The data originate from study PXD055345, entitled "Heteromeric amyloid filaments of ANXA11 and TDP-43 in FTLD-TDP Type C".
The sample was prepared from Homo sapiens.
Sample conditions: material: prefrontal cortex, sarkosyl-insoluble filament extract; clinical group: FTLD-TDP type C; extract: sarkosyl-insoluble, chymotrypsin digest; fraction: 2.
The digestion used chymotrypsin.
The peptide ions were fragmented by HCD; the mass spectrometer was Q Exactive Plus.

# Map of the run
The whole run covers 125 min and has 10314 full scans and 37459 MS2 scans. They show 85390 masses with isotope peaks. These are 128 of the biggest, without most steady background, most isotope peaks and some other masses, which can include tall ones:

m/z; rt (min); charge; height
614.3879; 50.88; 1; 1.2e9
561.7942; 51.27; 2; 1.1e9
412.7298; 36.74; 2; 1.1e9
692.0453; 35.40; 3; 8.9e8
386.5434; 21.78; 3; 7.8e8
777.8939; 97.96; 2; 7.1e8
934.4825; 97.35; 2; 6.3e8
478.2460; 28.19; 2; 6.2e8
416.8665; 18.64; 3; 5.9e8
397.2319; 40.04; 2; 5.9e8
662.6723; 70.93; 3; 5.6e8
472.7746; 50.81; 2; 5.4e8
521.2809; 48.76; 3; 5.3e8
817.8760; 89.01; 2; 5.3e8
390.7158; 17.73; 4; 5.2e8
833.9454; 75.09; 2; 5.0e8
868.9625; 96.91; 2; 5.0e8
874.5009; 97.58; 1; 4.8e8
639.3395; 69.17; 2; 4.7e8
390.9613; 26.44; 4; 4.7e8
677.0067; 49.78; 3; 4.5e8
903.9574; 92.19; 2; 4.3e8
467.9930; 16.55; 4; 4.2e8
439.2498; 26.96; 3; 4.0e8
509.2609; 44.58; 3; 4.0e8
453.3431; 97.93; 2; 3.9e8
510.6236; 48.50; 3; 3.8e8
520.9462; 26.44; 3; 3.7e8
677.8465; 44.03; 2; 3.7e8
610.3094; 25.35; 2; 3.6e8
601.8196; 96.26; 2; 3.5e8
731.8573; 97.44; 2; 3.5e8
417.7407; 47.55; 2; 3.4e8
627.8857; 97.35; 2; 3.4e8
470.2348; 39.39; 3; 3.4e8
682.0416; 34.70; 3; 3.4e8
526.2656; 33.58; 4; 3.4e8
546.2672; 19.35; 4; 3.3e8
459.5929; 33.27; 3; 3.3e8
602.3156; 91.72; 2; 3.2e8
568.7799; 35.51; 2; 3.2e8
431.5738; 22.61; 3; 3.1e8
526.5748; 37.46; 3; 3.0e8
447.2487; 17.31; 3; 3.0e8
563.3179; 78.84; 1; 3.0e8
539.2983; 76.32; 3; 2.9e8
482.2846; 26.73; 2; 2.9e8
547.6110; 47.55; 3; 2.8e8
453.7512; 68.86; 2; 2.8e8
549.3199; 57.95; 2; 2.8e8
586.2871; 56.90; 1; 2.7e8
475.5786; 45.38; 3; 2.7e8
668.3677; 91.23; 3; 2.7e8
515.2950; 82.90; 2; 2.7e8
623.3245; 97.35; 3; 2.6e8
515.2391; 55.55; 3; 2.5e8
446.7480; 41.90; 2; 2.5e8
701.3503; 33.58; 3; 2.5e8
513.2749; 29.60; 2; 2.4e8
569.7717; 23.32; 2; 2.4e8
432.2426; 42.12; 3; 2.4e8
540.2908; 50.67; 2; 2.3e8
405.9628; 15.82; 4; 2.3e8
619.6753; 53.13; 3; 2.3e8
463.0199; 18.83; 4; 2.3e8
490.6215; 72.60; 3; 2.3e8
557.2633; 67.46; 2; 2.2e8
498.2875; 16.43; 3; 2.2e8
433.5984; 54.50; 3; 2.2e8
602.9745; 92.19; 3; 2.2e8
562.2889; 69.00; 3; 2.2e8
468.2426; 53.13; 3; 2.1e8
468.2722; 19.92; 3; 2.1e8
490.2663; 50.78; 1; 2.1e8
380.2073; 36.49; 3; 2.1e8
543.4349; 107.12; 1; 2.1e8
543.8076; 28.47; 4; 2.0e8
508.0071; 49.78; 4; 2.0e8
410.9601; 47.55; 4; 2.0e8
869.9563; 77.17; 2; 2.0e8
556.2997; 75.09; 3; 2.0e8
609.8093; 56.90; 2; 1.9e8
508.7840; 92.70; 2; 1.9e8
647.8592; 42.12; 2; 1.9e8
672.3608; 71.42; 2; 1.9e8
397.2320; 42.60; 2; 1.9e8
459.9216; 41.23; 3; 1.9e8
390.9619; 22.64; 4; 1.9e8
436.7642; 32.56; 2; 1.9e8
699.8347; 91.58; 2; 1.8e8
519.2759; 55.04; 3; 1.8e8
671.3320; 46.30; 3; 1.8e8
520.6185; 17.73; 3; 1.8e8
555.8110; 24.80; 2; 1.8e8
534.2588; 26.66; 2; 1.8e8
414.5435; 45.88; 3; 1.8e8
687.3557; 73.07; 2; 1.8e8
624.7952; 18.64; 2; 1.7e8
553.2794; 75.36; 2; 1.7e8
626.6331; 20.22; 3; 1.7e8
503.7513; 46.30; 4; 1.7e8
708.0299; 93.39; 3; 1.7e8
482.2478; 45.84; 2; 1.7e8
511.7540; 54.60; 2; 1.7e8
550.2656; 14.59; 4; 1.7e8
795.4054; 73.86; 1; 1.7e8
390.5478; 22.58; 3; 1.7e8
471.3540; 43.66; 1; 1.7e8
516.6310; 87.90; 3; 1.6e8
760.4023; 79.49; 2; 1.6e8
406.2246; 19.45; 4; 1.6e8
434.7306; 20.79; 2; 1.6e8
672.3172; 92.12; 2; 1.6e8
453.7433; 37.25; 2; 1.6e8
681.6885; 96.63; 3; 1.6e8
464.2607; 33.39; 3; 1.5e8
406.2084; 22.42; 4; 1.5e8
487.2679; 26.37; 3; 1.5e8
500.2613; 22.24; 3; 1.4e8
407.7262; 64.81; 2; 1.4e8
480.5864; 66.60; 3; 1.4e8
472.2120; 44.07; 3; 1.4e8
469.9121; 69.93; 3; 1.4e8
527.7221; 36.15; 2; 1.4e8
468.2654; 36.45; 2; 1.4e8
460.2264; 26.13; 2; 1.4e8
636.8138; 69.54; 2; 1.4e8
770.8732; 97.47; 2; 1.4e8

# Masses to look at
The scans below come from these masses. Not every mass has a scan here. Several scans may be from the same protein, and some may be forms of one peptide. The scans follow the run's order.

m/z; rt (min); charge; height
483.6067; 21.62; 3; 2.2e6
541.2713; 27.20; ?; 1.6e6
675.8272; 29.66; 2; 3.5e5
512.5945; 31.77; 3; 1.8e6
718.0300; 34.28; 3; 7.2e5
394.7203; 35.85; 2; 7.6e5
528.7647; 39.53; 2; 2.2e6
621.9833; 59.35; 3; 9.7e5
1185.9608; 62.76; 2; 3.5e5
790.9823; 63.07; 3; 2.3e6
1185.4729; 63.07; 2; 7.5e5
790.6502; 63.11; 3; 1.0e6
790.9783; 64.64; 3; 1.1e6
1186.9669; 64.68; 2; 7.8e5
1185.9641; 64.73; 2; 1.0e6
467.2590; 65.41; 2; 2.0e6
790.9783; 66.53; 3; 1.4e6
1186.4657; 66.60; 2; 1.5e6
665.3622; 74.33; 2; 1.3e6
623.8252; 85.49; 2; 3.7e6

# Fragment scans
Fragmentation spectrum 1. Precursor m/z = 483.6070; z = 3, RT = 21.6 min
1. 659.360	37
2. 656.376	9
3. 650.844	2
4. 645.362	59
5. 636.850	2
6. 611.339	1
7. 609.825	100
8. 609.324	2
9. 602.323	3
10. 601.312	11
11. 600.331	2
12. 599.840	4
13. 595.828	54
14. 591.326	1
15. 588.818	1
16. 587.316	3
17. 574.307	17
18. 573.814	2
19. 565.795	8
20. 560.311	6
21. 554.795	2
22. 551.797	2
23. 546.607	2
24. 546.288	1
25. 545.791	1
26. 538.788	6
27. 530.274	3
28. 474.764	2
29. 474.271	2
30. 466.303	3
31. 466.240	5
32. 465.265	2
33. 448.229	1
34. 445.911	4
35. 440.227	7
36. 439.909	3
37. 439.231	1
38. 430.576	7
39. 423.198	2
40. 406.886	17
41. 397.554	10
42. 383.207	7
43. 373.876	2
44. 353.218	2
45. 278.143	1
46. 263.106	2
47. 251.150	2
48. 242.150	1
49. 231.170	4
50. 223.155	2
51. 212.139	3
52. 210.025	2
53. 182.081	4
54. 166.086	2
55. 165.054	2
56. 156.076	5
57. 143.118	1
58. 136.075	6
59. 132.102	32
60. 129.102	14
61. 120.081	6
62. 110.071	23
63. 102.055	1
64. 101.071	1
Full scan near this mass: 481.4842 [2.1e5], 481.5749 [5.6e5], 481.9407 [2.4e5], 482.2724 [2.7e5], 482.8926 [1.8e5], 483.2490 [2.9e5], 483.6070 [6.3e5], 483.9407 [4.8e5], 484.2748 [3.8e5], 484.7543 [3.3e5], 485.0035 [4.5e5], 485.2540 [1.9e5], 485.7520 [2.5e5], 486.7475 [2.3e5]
Putative peptide: HLRQQQREAAVL - 0.95
Assigned peaks: {"132.102": "y1", "231.170": "y2", "599.840": "y10^2", "656.376": "y11^2", "251.150": "b2", "474.271": "b7^2", "538.788": "b8^2", "574.307": "b9^2", "609.825": "b10^2", "659.360": "b11^2", "591.326": "y10-NH3^2", "645.362": "b5-H2O", "465.265": "b7-H2O^2", "530.274": "b8-NH3^2", "565.795": "b9-NH3^2", "601.312": "b10-NH3^2", "650.844": "b11-NH3^2", "223.155": "a2", "242.150": "internal AAV", "101.071": "immonium Q", "102.055": "immonium E", "110.071": "immonium H"}

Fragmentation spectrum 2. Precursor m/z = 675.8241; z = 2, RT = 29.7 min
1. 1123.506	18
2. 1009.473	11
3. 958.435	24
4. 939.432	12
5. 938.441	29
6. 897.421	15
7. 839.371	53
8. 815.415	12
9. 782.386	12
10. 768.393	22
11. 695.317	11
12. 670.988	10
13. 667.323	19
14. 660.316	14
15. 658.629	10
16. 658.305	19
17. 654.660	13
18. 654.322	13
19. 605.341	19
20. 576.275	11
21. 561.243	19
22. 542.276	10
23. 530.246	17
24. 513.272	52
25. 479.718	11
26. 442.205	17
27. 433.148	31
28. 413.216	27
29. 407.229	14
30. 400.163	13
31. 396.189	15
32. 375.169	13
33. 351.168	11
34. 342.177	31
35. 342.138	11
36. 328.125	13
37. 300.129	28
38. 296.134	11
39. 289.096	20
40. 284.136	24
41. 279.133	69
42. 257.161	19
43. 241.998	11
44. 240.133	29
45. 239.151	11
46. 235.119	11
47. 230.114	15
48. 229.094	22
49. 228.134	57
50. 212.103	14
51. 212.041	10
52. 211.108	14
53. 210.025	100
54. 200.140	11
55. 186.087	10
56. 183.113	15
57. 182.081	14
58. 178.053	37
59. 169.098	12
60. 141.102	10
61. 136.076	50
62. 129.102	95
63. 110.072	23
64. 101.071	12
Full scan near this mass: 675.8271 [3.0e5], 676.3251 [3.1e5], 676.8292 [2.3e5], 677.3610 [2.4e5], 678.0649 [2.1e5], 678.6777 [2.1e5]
Putative peptide: LNNAVGSC[+57.0215]QKPY - 0.99
Assigned peaks: {"182.081": "y1", "279.133": "y2", "407.229": "y3", "695.317": "y5", "839.371": "y7", "938.441": "y8", "1009.473": "y9", "228.134": "b2", "342.177": "b3", "413.216": "b4", "211.108": "b2-NH3", "396.189": "b4-NH3", "200.140": "a2", "300.129": "internal NNA", "433.148": "internal GSC[+57.0215]Q", "101.071": "immonium Q", "136.076": "immonium Y"}

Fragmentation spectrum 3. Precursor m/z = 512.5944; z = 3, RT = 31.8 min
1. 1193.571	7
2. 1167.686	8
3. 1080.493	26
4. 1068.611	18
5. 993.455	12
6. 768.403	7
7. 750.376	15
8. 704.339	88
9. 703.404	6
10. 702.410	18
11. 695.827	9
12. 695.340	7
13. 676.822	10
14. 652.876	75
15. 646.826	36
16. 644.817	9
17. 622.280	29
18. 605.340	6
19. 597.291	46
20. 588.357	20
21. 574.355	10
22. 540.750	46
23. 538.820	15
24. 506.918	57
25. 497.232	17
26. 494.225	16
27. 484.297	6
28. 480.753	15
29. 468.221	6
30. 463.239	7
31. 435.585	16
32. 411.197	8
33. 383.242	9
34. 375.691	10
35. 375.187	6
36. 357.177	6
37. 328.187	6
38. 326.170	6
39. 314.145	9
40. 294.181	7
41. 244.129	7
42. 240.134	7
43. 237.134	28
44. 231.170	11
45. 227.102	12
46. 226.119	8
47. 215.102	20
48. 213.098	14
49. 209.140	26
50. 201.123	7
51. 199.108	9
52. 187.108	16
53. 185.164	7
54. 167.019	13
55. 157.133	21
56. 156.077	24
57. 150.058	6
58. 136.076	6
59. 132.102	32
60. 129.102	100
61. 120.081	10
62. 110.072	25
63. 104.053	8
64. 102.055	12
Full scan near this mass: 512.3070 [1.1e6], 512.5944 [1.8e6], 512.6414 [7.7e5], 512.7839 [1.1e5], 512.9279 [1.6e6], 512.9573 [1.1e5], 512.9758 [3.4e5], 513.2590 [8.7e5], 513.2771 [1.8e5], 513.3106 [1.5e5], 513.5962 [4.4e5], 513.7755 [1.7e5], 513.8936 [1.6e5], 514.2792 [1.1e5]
Putative peptide: KDVLSGGEKQRMGM - 0.99
Assigned peaks: {"150.058": "y1", "494.225": "y4", "622.280": "y5", "750.376": "y6", "375.691": "y6^2", "993.455": "y9", "497.232": "y9^2", "1080.493": "y10", "540.750": "y10^2", "1193.571": "y11", "597.291": "y11^2", "646.826": "y12^2", "704.339": "y13^2", "244.129": "b2", "695.340": "y13-H2O^2", "695.827": "y13-NH3^2", "226.119": "b2-H2O", "227.102": "b2-NH3", "326.170": "b3-NH3", "506.918": "p-NH3^3", "187.108": "internal DV-CO", "201.123": "internal LS", "215.102": "internal DV", "328.187": "internal DVL", "102.055": "immonium E", "104.053": "immonium M"}

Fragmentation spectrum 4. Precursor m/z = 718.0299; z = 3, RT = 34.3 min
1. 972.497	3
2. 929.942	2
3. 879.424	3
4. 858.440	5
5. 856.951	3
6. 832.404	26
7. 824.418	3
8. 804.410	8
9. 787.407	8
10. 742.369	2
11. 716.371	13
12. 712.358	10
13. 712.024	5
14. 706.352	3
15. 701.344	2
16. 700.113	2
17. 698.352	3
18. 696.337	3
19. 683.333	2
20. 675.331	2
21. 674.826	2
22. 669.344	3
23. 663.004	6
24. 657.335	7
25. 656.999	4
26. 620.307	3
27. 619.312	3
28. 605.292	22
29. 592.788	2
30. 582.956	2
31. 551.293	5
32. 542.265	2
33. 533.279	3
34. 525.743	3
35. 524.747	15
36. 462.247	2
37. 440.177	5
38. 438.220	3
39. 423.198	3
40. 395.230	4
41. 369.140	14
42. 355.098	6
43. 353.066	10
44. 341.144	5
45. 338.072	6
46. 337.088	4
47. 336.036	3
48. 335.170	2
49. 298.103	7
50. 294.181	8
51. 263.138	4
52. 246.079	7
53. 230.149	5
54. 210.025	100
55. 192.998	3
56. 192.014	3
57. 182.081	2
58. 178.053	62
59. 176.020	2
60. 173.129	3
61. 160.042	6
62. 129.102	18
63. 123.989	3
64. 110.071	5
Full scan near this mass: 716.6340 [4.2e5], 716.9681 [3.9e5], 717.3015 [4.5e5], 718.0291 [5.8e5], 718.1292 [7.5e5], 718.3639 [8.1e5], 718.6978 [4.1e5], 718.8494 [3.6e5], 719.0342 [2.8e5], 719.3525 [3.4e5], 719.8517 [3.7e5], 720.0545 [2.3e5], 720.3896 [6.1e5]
Putative peptide: [-17.0265]-QDAAAKQKVEQNAAPSHTKF - 0.99
Assigned peaks: {"294.181": "y2", "395.230": "y3", "619.312": "y5", "716.371": "y6", "787.407": "y7", "858.440": "y8", "972.497": "y9", "856.951": "y15^2", "298.103": "b3", "369.140": "b4", "440.177": "b5", "696.337": "b7", "824.418": "b8", "462.247": "b9^2", "683.333": "b13^2", "879.424": "b17^2", "929.942": "b18^2", "698.352": "y6-H2O", "542.265": "y10-NH3^2", "674.826": "b13-NH3^2", "341.144": "a4", "712.024": "p-H2O^3", "712.358": "p-NH3^3", "423.198": "internal PSHT", "551.293": "internal PSHTK", "110.071": "immonium H", "675.331": "b13-NH3^2+i"}

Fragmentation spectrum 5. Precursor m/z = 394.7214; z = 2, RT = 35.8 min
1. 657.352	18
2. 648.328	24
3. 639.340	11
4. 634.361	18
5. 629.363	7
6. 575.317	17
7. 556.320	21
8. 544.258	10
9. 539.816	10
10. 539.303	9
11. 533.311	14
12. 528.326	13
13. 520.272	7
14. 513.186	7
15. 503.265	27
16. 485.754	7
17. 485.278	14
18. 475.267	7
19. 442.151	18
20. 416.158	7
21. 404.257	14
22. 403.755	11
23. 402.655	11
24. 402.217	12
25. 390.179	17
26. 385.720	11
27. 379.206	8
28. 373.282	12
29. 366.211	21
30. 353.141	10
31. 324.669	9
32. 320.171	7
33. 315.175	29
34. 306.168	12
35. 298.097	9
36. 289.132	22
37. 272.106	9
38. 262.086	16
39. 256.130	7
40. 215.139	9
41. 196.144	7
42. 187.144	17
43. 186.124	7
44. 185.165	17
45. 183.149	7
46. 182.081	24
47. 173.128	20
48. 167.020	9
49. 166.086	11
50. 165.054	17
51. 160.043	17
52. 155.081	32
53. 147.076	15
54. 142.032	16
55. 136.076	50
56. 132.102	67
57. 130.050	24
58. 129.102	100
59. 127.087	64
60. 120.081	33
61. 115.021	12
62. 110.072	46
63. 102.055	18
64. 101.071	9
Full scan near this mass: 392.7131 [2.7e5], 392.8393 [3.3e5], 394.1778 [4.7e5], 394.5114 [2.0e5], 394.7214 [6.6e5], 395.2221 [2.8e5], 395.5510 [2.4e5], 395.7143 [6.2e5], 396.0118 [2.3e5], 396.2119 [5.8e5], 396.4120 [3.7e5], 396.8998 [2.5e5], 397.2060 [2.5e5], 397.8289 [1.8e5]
Putative peptide: GPTC[+57.0215]KIL - 0.95
Assigned peaks: {"132.102": "y1", "373.282": "y3", "533.311": "y4", "634.361": "y5", "366.211": "y6^2", "155.081": "b2", "256.130": "b3", "416.158": "b4", "544.258": "b5", "320.171": "b6-H2O^2", "127.087": "a2", "385.720": "p-H2O^2", "390.179": "internal TC[+57.0215]K", "402.217": "internal C[+57.0215]KI", "503.265": "internal TC[+57.0215]KI"}

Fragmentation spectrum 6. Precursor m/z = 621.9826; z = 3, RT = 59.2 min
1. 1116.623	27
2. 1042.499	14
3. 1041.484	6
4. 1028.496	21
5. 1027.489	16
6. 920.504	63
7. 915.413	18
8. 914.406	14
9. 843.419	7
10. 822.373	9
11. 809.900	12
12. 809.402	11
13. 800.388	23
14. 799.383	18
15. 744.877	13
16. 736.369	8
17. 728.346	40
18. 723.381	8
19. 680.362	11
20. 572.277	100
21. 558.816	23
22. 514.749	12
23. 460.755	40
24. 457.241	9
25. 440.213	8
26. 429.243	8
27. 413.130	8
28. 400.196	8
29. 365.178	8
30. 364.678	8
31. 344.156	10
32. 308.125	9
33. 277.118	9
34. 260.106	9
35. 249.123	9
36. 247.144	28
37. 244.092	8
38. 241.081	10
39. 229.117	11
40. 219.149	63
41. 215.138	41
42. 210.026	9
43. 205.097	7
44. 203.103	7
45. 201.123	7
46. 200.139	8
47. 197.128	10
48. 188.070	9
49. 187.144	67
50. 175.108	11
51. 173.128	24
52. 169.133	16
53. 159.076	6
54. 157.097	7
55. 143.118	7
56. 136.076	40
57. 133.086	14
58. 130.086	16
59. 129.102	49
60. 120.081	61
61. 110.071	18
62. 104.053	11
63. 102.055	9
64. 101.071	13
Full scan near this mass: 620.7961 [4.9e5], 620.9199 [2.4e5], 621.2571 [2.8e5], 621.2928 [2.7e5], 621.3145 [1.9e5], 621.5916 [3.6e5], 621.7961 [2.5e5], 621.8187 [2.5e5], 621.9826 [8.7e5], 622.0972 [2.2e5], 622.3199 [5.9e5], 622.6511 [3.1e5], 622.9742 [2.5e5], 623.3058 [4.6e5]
Putative peptide: VFEEDGAPVPALRQHAQ - 0.90
Assigned peaks: {"920.504": "y8", "460.755": "y8^2", "1116.623": "y10", "558.816": "y10^2", "680.362": "y13^2", "744.877": "y14^2", "809.402": "y15^2", "247.144": "b2", "1041.484": "b10", "736.369": "y14-NH3^2", "800.388": "y15-H2O^2", "219.149": "a2", "244.092": "internal DGA", "101.071": "immonium Q", "102.055": "immonium E", "110.071": "immonium H", "120.081": "immonium F", "809.900": "y15^2+i"}

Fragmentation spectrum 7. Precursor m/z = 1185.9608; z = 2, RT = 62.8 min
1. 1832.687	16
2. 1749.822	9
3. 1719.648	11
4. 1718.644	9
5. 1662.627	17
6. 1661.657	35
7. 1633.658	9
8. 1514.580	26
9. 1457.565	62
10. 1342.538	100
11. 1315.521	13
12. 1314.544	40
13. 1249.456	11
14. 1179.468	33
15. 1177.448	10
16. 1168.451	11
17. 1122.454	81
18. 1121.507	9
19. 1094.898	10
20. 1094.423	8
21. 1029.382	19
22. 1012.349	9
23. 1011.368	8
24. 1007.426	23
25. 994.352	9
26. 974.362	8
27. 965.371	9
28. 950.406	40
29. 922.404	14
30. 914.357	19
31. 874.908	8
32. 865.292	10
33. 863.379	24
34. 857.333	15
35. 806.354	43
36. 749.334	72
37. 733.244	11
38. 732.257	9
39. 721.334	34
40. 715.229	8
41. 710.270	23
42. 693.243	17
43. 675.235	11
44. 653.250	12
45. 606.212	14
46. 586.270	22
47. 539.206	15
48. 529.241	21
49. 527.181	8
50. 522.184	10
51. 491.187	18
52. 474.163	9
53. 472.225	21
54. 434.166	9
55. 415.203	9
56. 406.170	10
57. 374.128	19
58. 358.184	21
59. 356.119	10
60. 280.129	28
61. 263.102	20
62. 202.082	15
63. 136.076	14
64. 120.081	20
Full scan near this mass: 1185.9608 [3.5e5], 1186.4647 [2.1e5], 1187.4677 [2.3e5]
Putative peptide: GGSRGGGGYGGSGDGYN[+0.9840]GFGNDGSNF - 0.99
Assigned peaks: {"280.129": "y2", "539.206": "y5", "653.250": "y6", "710.270": "y7", "857.333": "y8", "914.357": "y9", "1029.382": "y10", "1249.456": "y12", "202.082": "b3", "358.184": "b4", "415.203": "b5", "472.225": "b6", "529.241": "b7", "586.270": "b8", "749.334": "b9", "806.354": "b10", "863.379": "b11", "950.406": "b12", "1007.426": "b13", "1122.454": "b14", "1179.468": "b15", "1342.538": "b16", "1457.565": "b17", "1514.580": "b18", "1661.657": "b19", "1832.687": "b21", "974.362": "b22^2", "263.102": "y2-NH3", "406.170": "y4-H2O", "522.184": "y5-NH3", "693.243": "y7-NH3", "1011.368": "y10-H2O", "1012.349": "y10-NH3", "965.371": "b22-H2O^2", "1094.423": "b25-H2O^2", "1094.898": "b25-NH3^2", "721.334": "a9", "922.404": "a12", "1314.544": "a16", "1633.658": "a19", "1177.448": "p-NH3^2", "374.128": "internal NDGS", "434.166": "internal FGND", "120.081": "immonium F", "136.076": "immonium Y"}

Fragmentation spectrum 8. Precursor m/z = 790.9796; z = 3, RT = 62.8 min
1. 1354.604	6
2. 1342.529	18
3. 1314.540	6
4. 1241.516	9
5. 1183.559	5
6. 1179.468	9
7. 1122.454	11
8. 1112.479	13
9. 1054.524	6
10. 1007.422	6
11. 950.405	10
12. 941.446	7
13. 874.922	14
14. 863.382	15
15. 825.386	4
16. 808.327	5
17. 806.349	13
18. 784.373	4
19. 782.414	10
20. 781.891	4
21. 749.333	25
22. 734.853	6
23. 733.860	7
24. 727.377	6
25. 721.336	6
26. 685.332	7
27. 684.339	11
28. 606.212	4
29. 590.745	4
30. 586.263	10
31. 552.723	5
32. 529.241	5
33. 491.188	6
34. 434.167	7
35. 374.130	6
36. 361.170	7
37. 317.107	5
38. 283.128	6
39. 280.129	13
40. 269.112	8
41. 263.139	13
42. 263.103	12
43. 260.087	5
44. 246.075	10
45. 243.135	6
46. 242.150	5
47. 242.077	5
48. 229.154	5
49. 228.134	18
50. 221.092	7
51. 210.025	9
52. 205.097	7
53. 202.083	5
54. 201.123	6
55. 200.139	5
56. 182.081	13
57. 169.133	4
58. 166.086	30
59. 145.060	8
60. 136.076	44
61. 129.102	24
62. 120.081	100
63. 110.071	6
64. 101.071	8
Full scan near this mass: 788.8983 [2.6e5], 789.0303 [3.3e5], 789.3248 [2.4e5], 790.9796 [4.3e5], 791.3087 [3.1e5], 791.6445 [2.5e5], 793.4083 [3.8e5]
Same neutral mass as scan 7, in a different charge state and at about the same time. Shared peaks include scan 7's b10, b11, b12, b13, b14, b15, b16 and y2.
Putative peptide: GGSRGGGGYGGSGDGYN[+0.9840]GFGNDGSNF - 0.65; or GGSRGGGGYGGSGDGYNGFGN[+0.9840]DGSNF - 0.20; or another sequence or form - 0.15
Localization is not certain.
Assigned peaks (top candidate): {"166.086": "y1", "280.129": "y2", "202.083": "b3", "529.241": "b7", "586.263": "b8", "749.333": "b9", "806.349": "b10", "863.382": "b11", "950.405": "b12", "1007.422": "b13", "1122.454": "b14", "1179.468": "b15", "1342.529": "b16", "263.103": "y2-NH3", "552.723": "b14-H2O^2", "721.336": "a9", "1314.540": "a16", "145.060": "internal GS", "205.097": "internal GF", "221.092": "internal GY", "242.077": "internal SGD-H2O", "260.087": "internal SGD", "317.107": "internal GSGD", "374.130": "internal NDGS", "434.167": "internal FGND", "120.081": "immonium F", "136.076": "immonium Y"}

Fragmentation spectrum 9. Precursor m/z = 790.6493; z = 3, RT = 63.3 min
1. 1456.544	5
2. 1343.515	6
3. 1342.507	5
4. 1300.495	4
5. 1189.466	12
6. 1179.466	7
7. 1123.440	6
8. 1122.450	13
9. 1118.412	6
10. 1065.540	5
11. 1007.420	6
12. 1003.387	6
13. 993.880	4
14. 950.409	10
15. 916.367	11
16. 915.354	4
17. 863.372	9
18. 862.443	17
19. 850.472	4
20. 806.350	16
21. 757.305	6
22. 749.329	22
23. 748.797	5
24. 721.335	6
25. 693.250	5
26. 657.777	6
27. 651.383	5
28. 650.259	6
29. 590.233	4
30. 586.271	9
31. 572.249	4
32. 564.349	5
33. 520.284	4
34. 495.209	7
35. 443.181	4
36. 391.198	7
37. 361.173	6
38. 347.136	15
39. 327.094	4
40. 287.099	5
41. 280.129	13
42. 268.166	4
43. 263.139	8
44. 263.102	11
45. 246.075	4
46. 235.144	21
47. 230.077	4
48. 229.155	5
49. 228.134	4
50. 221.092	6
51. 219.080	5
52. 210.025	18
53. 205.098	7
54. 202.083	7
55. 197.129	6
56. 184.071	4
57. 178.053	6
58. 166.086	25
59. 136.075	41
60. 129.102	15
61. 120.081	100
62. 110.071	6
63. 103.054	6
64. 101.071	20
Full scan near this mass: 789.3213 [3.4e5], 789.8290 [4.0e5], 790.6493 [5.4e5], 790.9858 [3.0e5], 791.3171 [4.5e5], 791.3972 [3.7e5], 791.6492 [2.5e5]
Compared with scan 7, the neutral mass is about 0.98 Da lighter. The peaks in common include that scan's b9, b10, b11, b12, b13, b14, b15 and y2.
Putative peptide: GGSRGGGGYGGSGDGYNGFGNDGSNF - 0.99
Assigned peaks: {"166.086": "y1", "280.129": "y2", "202.083": "b3", "586.271": "b8", "749.329": "b9", "806.350": "b10", "863.372": "b11", "950.409": "b12", "1007.420": "b13", "1122.450": "b14", "1179.466": "b15", "590.233": "b15^2", "757.305": "b18^2", "916.367": "b21^2", "263.102": "y2-NH3", "693.250": "y7-NH3", "184.071": "b3-H2O", "495.209": "b13-H2O^2", "748.797": "b18-NH3^2", "993.880": "b23-NH3^2", "721.335": "a9", "205.098": "internal GF", "221.092": "internal GY", "230.077": "internal ND", "287.099": "internal GND", "120.081": "immonium F", "136.075": "immonium Y"}

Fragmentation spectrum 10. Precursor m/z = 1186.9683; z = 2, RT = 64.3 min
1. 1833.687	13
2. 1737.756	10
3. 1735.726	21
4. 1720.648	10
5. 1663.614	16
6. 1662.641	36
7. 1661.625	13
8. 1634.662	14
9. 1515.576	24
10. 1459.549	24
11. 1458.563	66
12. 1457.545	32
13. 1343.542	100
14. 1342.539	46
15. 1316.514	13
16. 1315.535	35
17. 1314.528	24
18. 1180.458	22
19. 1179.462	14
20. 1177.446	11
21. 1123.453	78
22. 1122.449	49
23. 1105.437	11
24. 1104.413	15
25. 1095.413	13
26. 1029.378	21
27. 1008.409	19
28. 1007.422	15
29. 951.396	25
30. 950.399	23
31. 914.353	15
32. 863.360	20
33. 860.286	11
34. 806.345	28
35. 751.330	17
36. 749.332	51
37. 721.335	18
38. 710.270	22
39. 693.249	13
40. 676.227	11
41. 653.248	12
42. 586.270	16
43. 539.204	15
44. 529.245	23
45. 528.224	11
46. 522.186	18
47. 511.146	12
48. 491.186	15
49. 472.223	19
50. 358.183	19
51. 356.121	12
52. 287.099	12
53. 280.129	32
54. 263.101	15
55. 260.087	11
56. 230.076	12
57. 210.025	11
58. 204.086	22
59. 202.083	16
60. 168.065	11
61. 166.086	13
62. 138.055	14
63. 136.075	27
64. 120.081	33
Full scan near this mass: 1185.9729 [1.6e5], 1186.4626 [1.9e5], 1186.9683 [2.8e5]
Putative peptide: GGSRGGGGYGGSGDGYN[+0.9840]GFGNDGSNF via the M+2 peak - 0.90
Assigned peaks: {"166.086": "y1", "280.129": "y2", "539.204": "y5", "653.248": "y6", "710.270": "y7", "914.353": "y9", "1029.378": "y10", "202.083": "b3", "358.183": "b4", "472.223": "b6", "529.245": "b7", "586.270": "b8", "749.332": "b9", "806.345": "b10", "863.360": "b11", "950.399": "b12", "1007.422": "b13", "1122.449": "b14", "1179.462": "b15", "1342.539": "b16", "1457.545": "b17", "1661.625": "b19", "263.101": "y2-NH3", "522.186": "y5-NH3", "693.249": "y7-NH3", "1105.437": "b14-NH3", "721.335": "a9", "1177.446": "p-NH3^2", "230.076": "internal ND", "260.087": "internal SGD", "287.099": "internal GND", "120.081": "immonium F", "136.075": "immonium Y", "951.396": "b12+i", "1123.453": "b14+i", "1180.458": "b15+i", "1343.542": "b16+i", "1662.641": "b19+i"}

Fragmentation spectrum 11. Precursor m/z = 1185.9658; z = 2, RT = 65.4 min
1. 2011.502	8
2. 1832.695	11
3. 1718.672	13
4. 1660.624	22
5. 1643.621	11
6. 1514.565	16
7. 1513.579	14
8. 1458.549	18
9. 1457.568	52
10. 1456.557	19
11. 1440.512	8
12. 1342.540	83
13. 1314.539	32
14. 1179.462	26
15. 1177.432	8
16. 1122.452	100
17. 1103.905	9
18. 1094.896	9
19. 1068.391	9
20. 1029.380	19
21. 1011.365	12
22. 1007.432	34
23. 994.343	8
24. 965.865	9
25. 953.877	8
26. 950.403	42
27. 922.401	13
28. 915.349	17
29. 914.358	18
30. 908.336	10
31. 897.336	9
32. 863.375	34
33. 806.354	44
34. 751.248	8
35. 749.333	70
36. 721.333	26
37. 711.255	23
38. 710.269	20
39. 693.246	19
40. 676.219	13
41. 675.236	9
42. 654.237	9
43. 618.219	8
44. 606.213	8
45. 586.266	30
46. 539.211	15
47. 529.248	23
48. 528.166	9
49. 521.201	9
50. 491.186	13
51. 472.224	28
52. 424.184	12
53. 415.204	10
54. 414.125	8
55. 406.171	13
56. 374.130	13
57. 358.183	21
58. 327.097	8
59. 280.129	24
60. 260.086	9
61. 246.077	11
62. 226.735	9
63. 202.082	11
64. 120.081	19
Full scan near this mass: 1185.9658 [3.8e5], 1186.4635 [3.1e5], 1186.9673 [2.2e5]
Same precursor as scan 7, but 3 min later. Recurring here: that scan's b17, b18, b21, y2, y5, y7, y9 and y10.
Putative peptide: GGSRGGGGYGGSGDGYN[+0.9840]GFGNDGSNF - 0.85; or GGSRGGGGYGGSGDGYNGFGN[+0.9840]DGSNF - 0.10
Localization is not certain.
Assigned peaks (top candidate): {"280.129": "y2", "424.184": "y4", "539.211": "y5", "710.269": "y7", "914.358": "y9", "1029.380": "y10", "202.082": "b3", "358.183": "b4", "415.204": "b5", "472.224": "b6", "529.248": "b7", "586.266": "b8", "749.333": "b9", "806.354": "b10", "863.375": "b11", "950.403": "b12", "1007.432": "b13", "1122.452": "b14", "1179.462": "b15", "1342.540": "b16", "1457.568": "b17", "1514.565": "b18", "1718.672": "b20", "1832.695": "b21", "406.171": "y4-H2O", "521.201": "y5-H2O", "693.246": "y7-NH3", "897.336": "y9-NH3", "1011.365": "y10-H2O", "1643.621": "b19-H2O", "908.336": "b21-NH3^2", "965.865": "b22-NH3^2", "1094.896": "b25-NH3^2", "721.333": "a9", "1314.539": "a16", "1177.432": "p-NH3^2", "260.086": "internal SGD", "374.130": "internal NDGS", "120.081": "immonium F"}

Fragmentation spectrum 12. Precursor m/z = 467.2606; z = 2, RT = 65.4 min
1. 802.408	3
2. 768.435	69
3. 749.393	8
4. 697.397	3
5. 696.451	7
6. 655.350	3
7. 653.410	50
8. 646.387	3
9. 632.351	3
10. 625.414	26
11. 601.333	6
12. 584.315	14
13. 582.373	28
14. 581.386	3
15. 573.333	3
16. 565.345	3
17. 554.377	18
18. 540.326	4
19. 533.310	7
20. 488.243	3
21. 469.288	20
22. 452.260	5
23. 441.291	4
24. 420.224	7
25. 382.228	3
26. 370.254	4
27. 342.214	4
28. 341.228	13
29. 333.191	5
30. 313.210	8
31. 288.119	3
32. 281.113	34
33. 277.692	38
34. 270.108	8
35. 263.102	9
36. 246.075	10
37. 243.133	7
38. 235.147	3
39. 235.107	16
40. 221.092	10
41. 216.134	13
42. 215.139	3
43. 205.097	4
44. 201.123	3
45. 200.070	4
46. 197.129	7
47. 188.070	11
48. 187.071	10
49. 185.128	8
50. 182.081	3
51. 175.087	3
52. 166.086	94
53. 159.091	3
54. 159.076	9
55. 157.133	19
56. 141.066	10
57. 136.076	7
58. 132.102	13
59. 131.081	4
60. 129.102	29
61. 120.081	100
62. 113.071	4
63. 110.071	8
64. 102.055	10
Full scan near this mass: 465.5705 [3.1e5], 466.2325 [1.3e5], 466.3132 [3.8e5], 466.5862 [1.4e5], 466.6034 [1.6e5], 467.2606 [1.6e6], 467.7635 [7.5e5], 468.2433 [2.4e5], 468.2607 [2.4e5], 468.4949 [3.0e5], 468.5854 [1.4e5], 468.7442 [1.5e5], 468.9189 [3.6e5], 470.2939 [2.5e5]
Putative peptide: ALRQIADF - 0.99
Assigned peaks: {"166.086": "y1", "281.113": "y2", "749.393": "y6", "185.128": "b2", "341.228": "b3", "469.288": "b4", "235.147": "b4^2", "582.373": "b5", "653.410": "b6", "768.435": "b7", "263.102": "y2-H2O", "452.260": "b4-NH3", "565.345": "b5-NH3", "157.133": "a2", "441.291": "a4", "554.377": "a5", "625.414": "a6", "159.076": "internal AD-CO", "187.071": "internal AD", "120.081": "immonium F"}

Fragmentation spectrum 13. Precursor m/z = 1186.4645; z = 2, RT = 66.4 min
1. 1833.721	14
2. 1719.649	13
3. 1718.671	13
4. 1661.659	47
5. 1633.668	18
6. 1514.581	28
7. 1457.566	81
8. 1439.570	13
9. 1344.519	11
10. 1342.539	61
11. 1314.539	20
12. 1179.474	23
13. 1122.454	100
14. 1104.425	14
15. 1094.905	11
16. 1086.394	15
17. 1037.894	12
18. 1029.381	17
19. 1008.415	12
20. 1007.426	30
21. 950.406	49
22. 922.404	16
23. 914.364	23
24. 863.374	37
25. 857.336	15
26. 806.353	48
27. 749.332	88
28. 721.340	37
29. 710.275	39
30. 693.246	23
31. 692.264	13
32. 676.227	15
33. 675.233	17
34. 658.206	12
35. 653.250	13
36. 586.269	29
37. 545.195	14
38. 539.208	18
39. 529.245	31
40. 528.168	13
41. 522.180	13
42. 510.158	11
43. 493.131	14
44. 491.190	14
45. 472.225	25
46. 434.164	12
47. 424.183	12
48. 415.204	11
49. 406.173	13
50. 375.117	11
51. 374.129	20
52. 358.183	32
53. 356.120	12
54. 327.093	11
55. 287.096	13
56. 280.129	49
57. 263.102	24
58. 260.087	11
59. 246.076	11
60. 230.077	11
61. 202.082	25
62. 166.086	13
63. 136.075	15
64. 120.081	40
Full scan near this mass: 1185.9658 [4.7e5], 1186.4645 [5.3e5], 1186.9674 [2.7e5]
Putative peptide: GGSRGGGGYGGSGDGYN[+0.9840]GFGNDGSNF via the M+1 peak - 0.90
Assigned peaks: {"166.086": "y1", "280.129": "y2", "424.183": "y4", "539.208": "y5", "653.250": "y6", "710.275": "y7", "857.336": "y8", "914.364": "y9", "1029.381": "y10", "202.082": "b3", "358.183": "b4", "415.204": "b5", "472.225": "b6", "529.245": "b7", "586.269": "b8", "749.332": "b9", "806.353": "b10", "863.374": "b11", "950.406": "b12", "1007.426": "b13", "1122.454": "b14", "1179.474": "b15", "1342.539": "b16", "1457.566": "b17", "1514.581": "b18", "1661.659": "b19", "1718.671": "b20", "263.102": "y2-NH3", "406.173": "y4-H2O", "522.180": "y5-NH3", "692.264": "y7-H2O", "693.246": "y7-NH3", "1037.894": "b24-NH3^2", "1094.905": "b25-NH3^2", "721.340": "a9", "1314.539": "a16", "1633.668": "a19", "230.077": "internal ND", "260.087": "internal SGD", "287.096": "internal GND", "374.129": "internal NDGS", "434.164": "internal FGND", "120.081": "immonium F", "136.075": "immonium Y"}

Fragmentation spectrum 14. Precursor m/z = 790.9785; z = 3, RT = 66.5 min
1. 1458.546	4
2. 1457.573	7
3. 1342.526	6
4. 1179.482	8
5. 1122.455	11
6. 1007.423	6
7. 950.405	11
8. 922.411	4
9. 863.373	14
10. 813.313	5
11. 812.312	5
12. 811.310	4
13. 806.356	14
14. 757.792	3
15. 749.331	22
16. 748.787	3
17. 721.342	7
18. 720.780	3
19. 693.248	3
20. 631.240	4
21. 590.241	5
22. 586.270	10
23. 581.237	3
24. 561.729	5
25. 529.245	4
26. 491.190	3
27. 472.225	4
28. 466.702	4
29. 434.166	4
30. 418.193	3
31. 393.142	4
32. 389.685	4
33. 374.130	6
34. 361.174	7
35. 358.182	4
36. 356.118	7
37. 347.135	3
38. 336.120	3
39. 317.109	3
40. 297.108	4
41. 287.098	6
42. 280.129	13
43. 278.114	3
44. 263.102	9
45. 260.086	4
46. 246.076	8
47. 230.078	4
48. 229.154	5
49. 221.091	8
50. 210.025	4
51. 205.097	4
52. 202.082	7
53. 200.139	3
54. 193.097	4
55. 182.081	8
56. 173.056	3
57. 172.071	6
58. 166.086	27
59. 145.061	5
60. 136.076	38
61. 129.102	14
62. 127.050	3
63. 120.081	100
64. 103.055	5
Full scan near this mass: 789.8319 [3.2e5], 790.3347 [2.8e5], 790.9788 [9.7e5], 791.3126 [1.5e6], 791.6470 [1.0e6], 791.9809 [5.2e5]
The same neutral mass as scan 11, at another charge. Recurring here: scan 11's b11, b12, b13, b14, b15, b16, b17 and y2.
Putative peptide: GGSRGGGGYGGSGDGYN[+0.9840]GFGNDGSNF - 0.95
Assigned peaks: {"166.086": "y1", "280.129": "y2", "202.082": "b3", "358.182": "b4", "472.225": "b6", "529.245": "b7", "586.270": "b8", "749.331": "b9", "806.356": "b10", "863.373": "b11", "950.405": "b12", "1007.423": "b13", "1122.455": "b14", "561.729": "b14^2", "1179.482": "b15", "590.241": "b15^2", "1342.526": "b16", "1457.573": "b17", "757.792": "b18^2", "263.102": "y2-NH3", "693.248": "y7-NH3", "466.702": "b12-H2O^2", "581.237": "b15-H2O^2", "720.780": "b17-NH3^2", "748.787": "b18-H2O^2", "922.411": "a12", "127.050": "internal GS-H2O", "145.061": "internal GS", "172.071": "internal GN", "173.056": "internal GD", "193.097": "internal GY-CO", "205.097": "internal GF", "221.091": "internal GY", "230.078": "internal ND", "260.086": "internal SGD", "278.114": "internal GGY", "287.098": "internal GND", "317.109": "internal GSGD", "336.120": "internal DGY", "374.130": "internal NDGS", "393.142": "internal GDGY", "434.166": "internal FGND", "120.081": "immonium F", "136.076": "immonium Y"}

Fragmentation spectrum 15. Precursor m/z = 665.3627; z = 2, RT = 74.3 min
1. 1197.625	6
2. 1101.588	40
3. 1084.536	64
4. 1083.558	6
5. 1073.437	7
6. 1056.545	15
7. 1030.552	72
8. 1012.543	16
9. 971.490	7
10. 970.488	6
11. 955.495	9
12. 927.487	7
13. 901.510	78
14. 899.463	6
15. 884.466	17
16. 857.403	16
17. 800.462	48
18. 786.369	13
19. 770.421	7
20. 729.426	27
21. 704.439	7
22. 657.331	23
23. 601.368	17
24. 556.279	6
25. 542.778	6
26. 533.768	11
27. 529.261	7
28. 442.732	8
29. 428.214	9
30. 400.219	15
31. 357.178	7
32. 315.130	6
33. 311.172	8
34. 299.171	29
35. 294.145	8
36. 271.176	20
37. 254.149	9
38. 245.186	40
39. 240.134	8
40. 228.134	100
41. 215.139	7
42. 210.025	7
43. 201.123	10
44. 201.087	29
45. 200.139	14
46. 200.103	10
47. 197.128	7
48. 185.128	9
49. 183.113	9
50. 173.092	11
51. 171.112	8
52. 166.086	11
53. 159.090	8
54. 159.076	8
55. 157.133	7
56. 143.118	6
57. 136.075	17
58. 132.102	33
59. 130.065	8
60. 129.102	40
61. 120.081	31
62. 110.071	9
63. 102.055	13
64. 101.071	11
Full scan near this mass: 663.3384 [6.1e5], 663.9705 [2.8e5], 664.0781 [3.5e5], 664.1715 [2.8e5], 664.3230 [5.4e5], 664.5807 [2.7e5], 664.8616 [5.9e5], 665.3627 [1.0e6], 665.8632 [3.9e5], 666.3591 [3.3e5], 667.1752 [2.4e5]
Putative peptide: GGLAETAQRAELL via the M+1 peak - 0.99
Assigned peaks: {"132.102": "y1", "245.186": "y2", "601.368": "y5", "729.426": "y6", "800.462": "y7", "901.510": "y8", "1030.552": "y9", "1101.588": "y10", "228.134": "b3", "299.171": "b4", "428.214": "b5", "529.261": "b6", "884.466": "b9", "442.732": "b9^2", "955.495": "b10", "1084.536": "b11", "542.778": "b11^2", "1197.625": "b12", "1012.543": "y9-H2O", "533.768": "b11-H2O^2", "200.139": "a3", "271.176": "a4", "400.219": "a5", "1056.545": "a11", "143.118": "internal GL-CO", "157.133": "internal LA-CO", "171.112": "internal GL", "173.092": "internal TA", "185.128": "internal LA", "200.103": "internal AQ", "201.087": "internal AE", "101.071": "immonium Q", "102.055": "immonium E"}

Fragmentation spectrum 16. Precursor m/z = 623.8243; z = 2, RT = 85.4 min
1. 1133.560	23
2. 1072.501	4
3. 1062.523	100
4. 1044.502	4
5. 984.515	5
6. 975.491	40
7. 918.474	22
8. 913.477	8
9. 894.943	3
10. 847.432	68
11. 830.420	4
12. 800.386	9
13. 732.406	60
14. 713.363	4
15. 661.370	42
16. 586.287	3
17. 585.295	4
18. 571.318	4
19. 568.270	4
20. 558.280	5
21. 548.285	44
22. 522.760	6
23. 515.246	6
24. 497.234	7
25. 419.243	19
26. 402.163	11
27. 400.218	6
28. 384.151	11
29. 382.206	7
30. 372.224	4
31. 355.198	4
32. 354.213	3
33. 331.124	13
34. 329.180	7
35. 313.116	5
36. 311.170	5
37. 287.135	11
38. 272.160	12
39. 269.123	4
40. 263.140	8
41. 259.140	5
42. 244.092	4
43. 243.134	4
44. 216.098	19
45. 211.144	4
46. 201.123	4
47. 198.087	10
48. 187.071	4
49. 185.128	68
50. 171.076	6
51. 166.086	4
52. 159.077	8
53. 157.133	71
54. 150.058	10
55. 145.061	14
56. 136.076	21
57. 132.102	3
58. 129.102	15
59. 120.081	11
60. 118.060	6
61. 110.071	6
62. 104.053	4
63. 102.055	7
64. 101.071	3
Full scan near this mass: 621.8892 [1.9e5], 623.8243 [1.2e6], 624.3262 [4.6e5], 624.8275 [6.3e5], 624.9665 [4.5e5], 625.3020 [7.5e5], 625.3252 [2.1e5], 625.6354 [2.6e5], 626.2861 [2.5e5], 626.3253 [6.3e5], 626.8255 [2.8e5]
Putative peptide: LASGADAIERIM - 0.99
Assigned peaks: {"150.058": "y1", "263.140": "y2", "419.243": "y3", "548.285": "y4", "661.370": "y5", "732.406": "y6", "847.432": "y7", "918.474": "y8", "975.491": "y9", "1062.523": "y10", "1133.560": "y11", "185.128": "b2", "272.160": "b3", "329.180": "b4", "400.218": "b5", "515.246": "b6", "586.287": "b7", "984.515": "b10", "522.760": "y10-H2O^2", "558.280": "y11-H2O^2", "311.170": "b4-H2O", "382.206": "b5-H2O", "497.234": "b6-H2O", "568.270": "b7-H2O", "157.133": "a2", "372.224": "a5", "145.061": "internal SG", "159.077": "internal AS", "187.071": "internal AD", "198.087": "internal ASG-H2O", "216.098": "internal ASG", "243.134": "internal IE", "244.092": "internal GAD", "287.135": "internal ASGA", "331.124": "internal SGAD", "102.055": "immonium E", "104.053": "immonium M"}

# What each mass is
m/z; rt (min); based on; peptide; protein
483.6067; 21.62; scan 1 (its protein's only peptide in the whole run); HLRQQQREAAVL; MLYCD (rests on one peptide)
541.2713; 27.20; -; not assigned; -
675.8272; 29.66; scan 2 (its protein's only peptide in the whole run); LNNAVGSC[+57.0215]QKPY; HIBCH (rests on one peptide)
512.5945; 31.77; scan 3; KDVLSGGEKQRMGM; ABCD2
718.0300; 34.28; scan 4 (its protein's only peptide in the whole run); [-17.0265]-QDAAAKQKVEQNAAPSHTKF; MRPS11 (rests on one peptide)
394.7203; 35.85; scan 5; GPTC[+57.0215]KIL; ADD2 (or a close relative)
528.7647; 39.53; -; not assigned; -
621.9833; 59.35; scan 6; VFEEDGAPVPALRQHAQ; ADD2
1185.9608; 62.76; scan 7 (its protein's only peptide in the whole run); GGSRGGGGYGGSGDGYN[+0.9840]GFGNDGSNF; HNRNPA1L3 (rests on one peptide)
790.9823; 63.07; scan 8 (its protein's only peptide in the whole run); GGSRGGGGYGGSGDGYN[+0.9840]GFGNDGSNF (site uncertain); HNRNPA1L3 (rests on one peptide)
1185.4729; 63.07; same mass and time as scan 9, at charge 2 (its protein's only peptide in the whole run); GGSRGGGGYGGSGDGYNGFGNDGSNF; HNRNPA1L3 (rests on one peptide)
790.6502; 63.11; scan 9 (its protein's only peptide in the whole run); GGSRGGGGYGGSGDGYNGFGNDGSNF; HNRNPA1L3 (rests on one peptide)
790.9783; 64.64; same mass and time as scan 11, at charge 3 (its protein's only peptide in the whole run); GGSRGGGGYGGSGDGYN[+0.9840]GFGNDGSNF (site uncertain); HNRNPA1L3 (rests on one peptide)
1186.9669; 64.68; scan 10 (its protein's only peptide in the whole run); GGSRGGGGYGGSGDGYN[+0.9840]GFGNDGSNF via the M+2 peak; HNRNPA1L3 (rests on one peptide)
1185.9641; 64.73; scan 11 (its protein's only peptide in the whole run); GGSRGGGGYGGSGDGYN[+0.9840]GFGNDGSNF (site uncertain); HNRNPA1L3 (rests on one peptide)
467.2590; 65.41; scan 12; ALRQIADF; ADD2
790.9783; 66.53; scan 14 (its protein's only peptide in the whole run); GGSRGGGGYGGSGDGYN[+0.9840]GFGNDGSNF; HNRNPA1L3 (rests on one peptide)
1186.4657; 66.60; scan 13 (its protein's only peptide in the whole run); GGSRGGGGYGGSGDGYN[+0.9840]GFGNDGSNF via the M+1 peak; HNRNPA1L3 (rests on one peptide)
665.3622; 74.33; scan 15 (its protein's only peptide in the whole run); GGLAETAQRAELL via the M+1 peak; MLYCD (rests on one peptide)
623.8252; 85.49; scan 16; LASGADAIERIM; ABCD2

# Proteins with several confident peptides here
- Scans 1 and 15: 2 peptides of Malonyl-CoA decarboxylase, mitochondrial (MLYCD, O95822). These scans cover residues 76-88 and 111-122 of its 493 residues.
- Scans 3 and 16: 2 peptides of ATP-binding cassette sub-family D member 2 (ABCD2, Q9UBJ2). These scans cover residues 396-407 and 606-619 of its 740 residues.
- Scans 5, 6 and 12: 3 peptides of Beta-adducin (ADD2, P35612). These scans cover residues 86-93, 279-285 and 408-424 of its 726 residues. 1 of the peptides could also come from a close relative.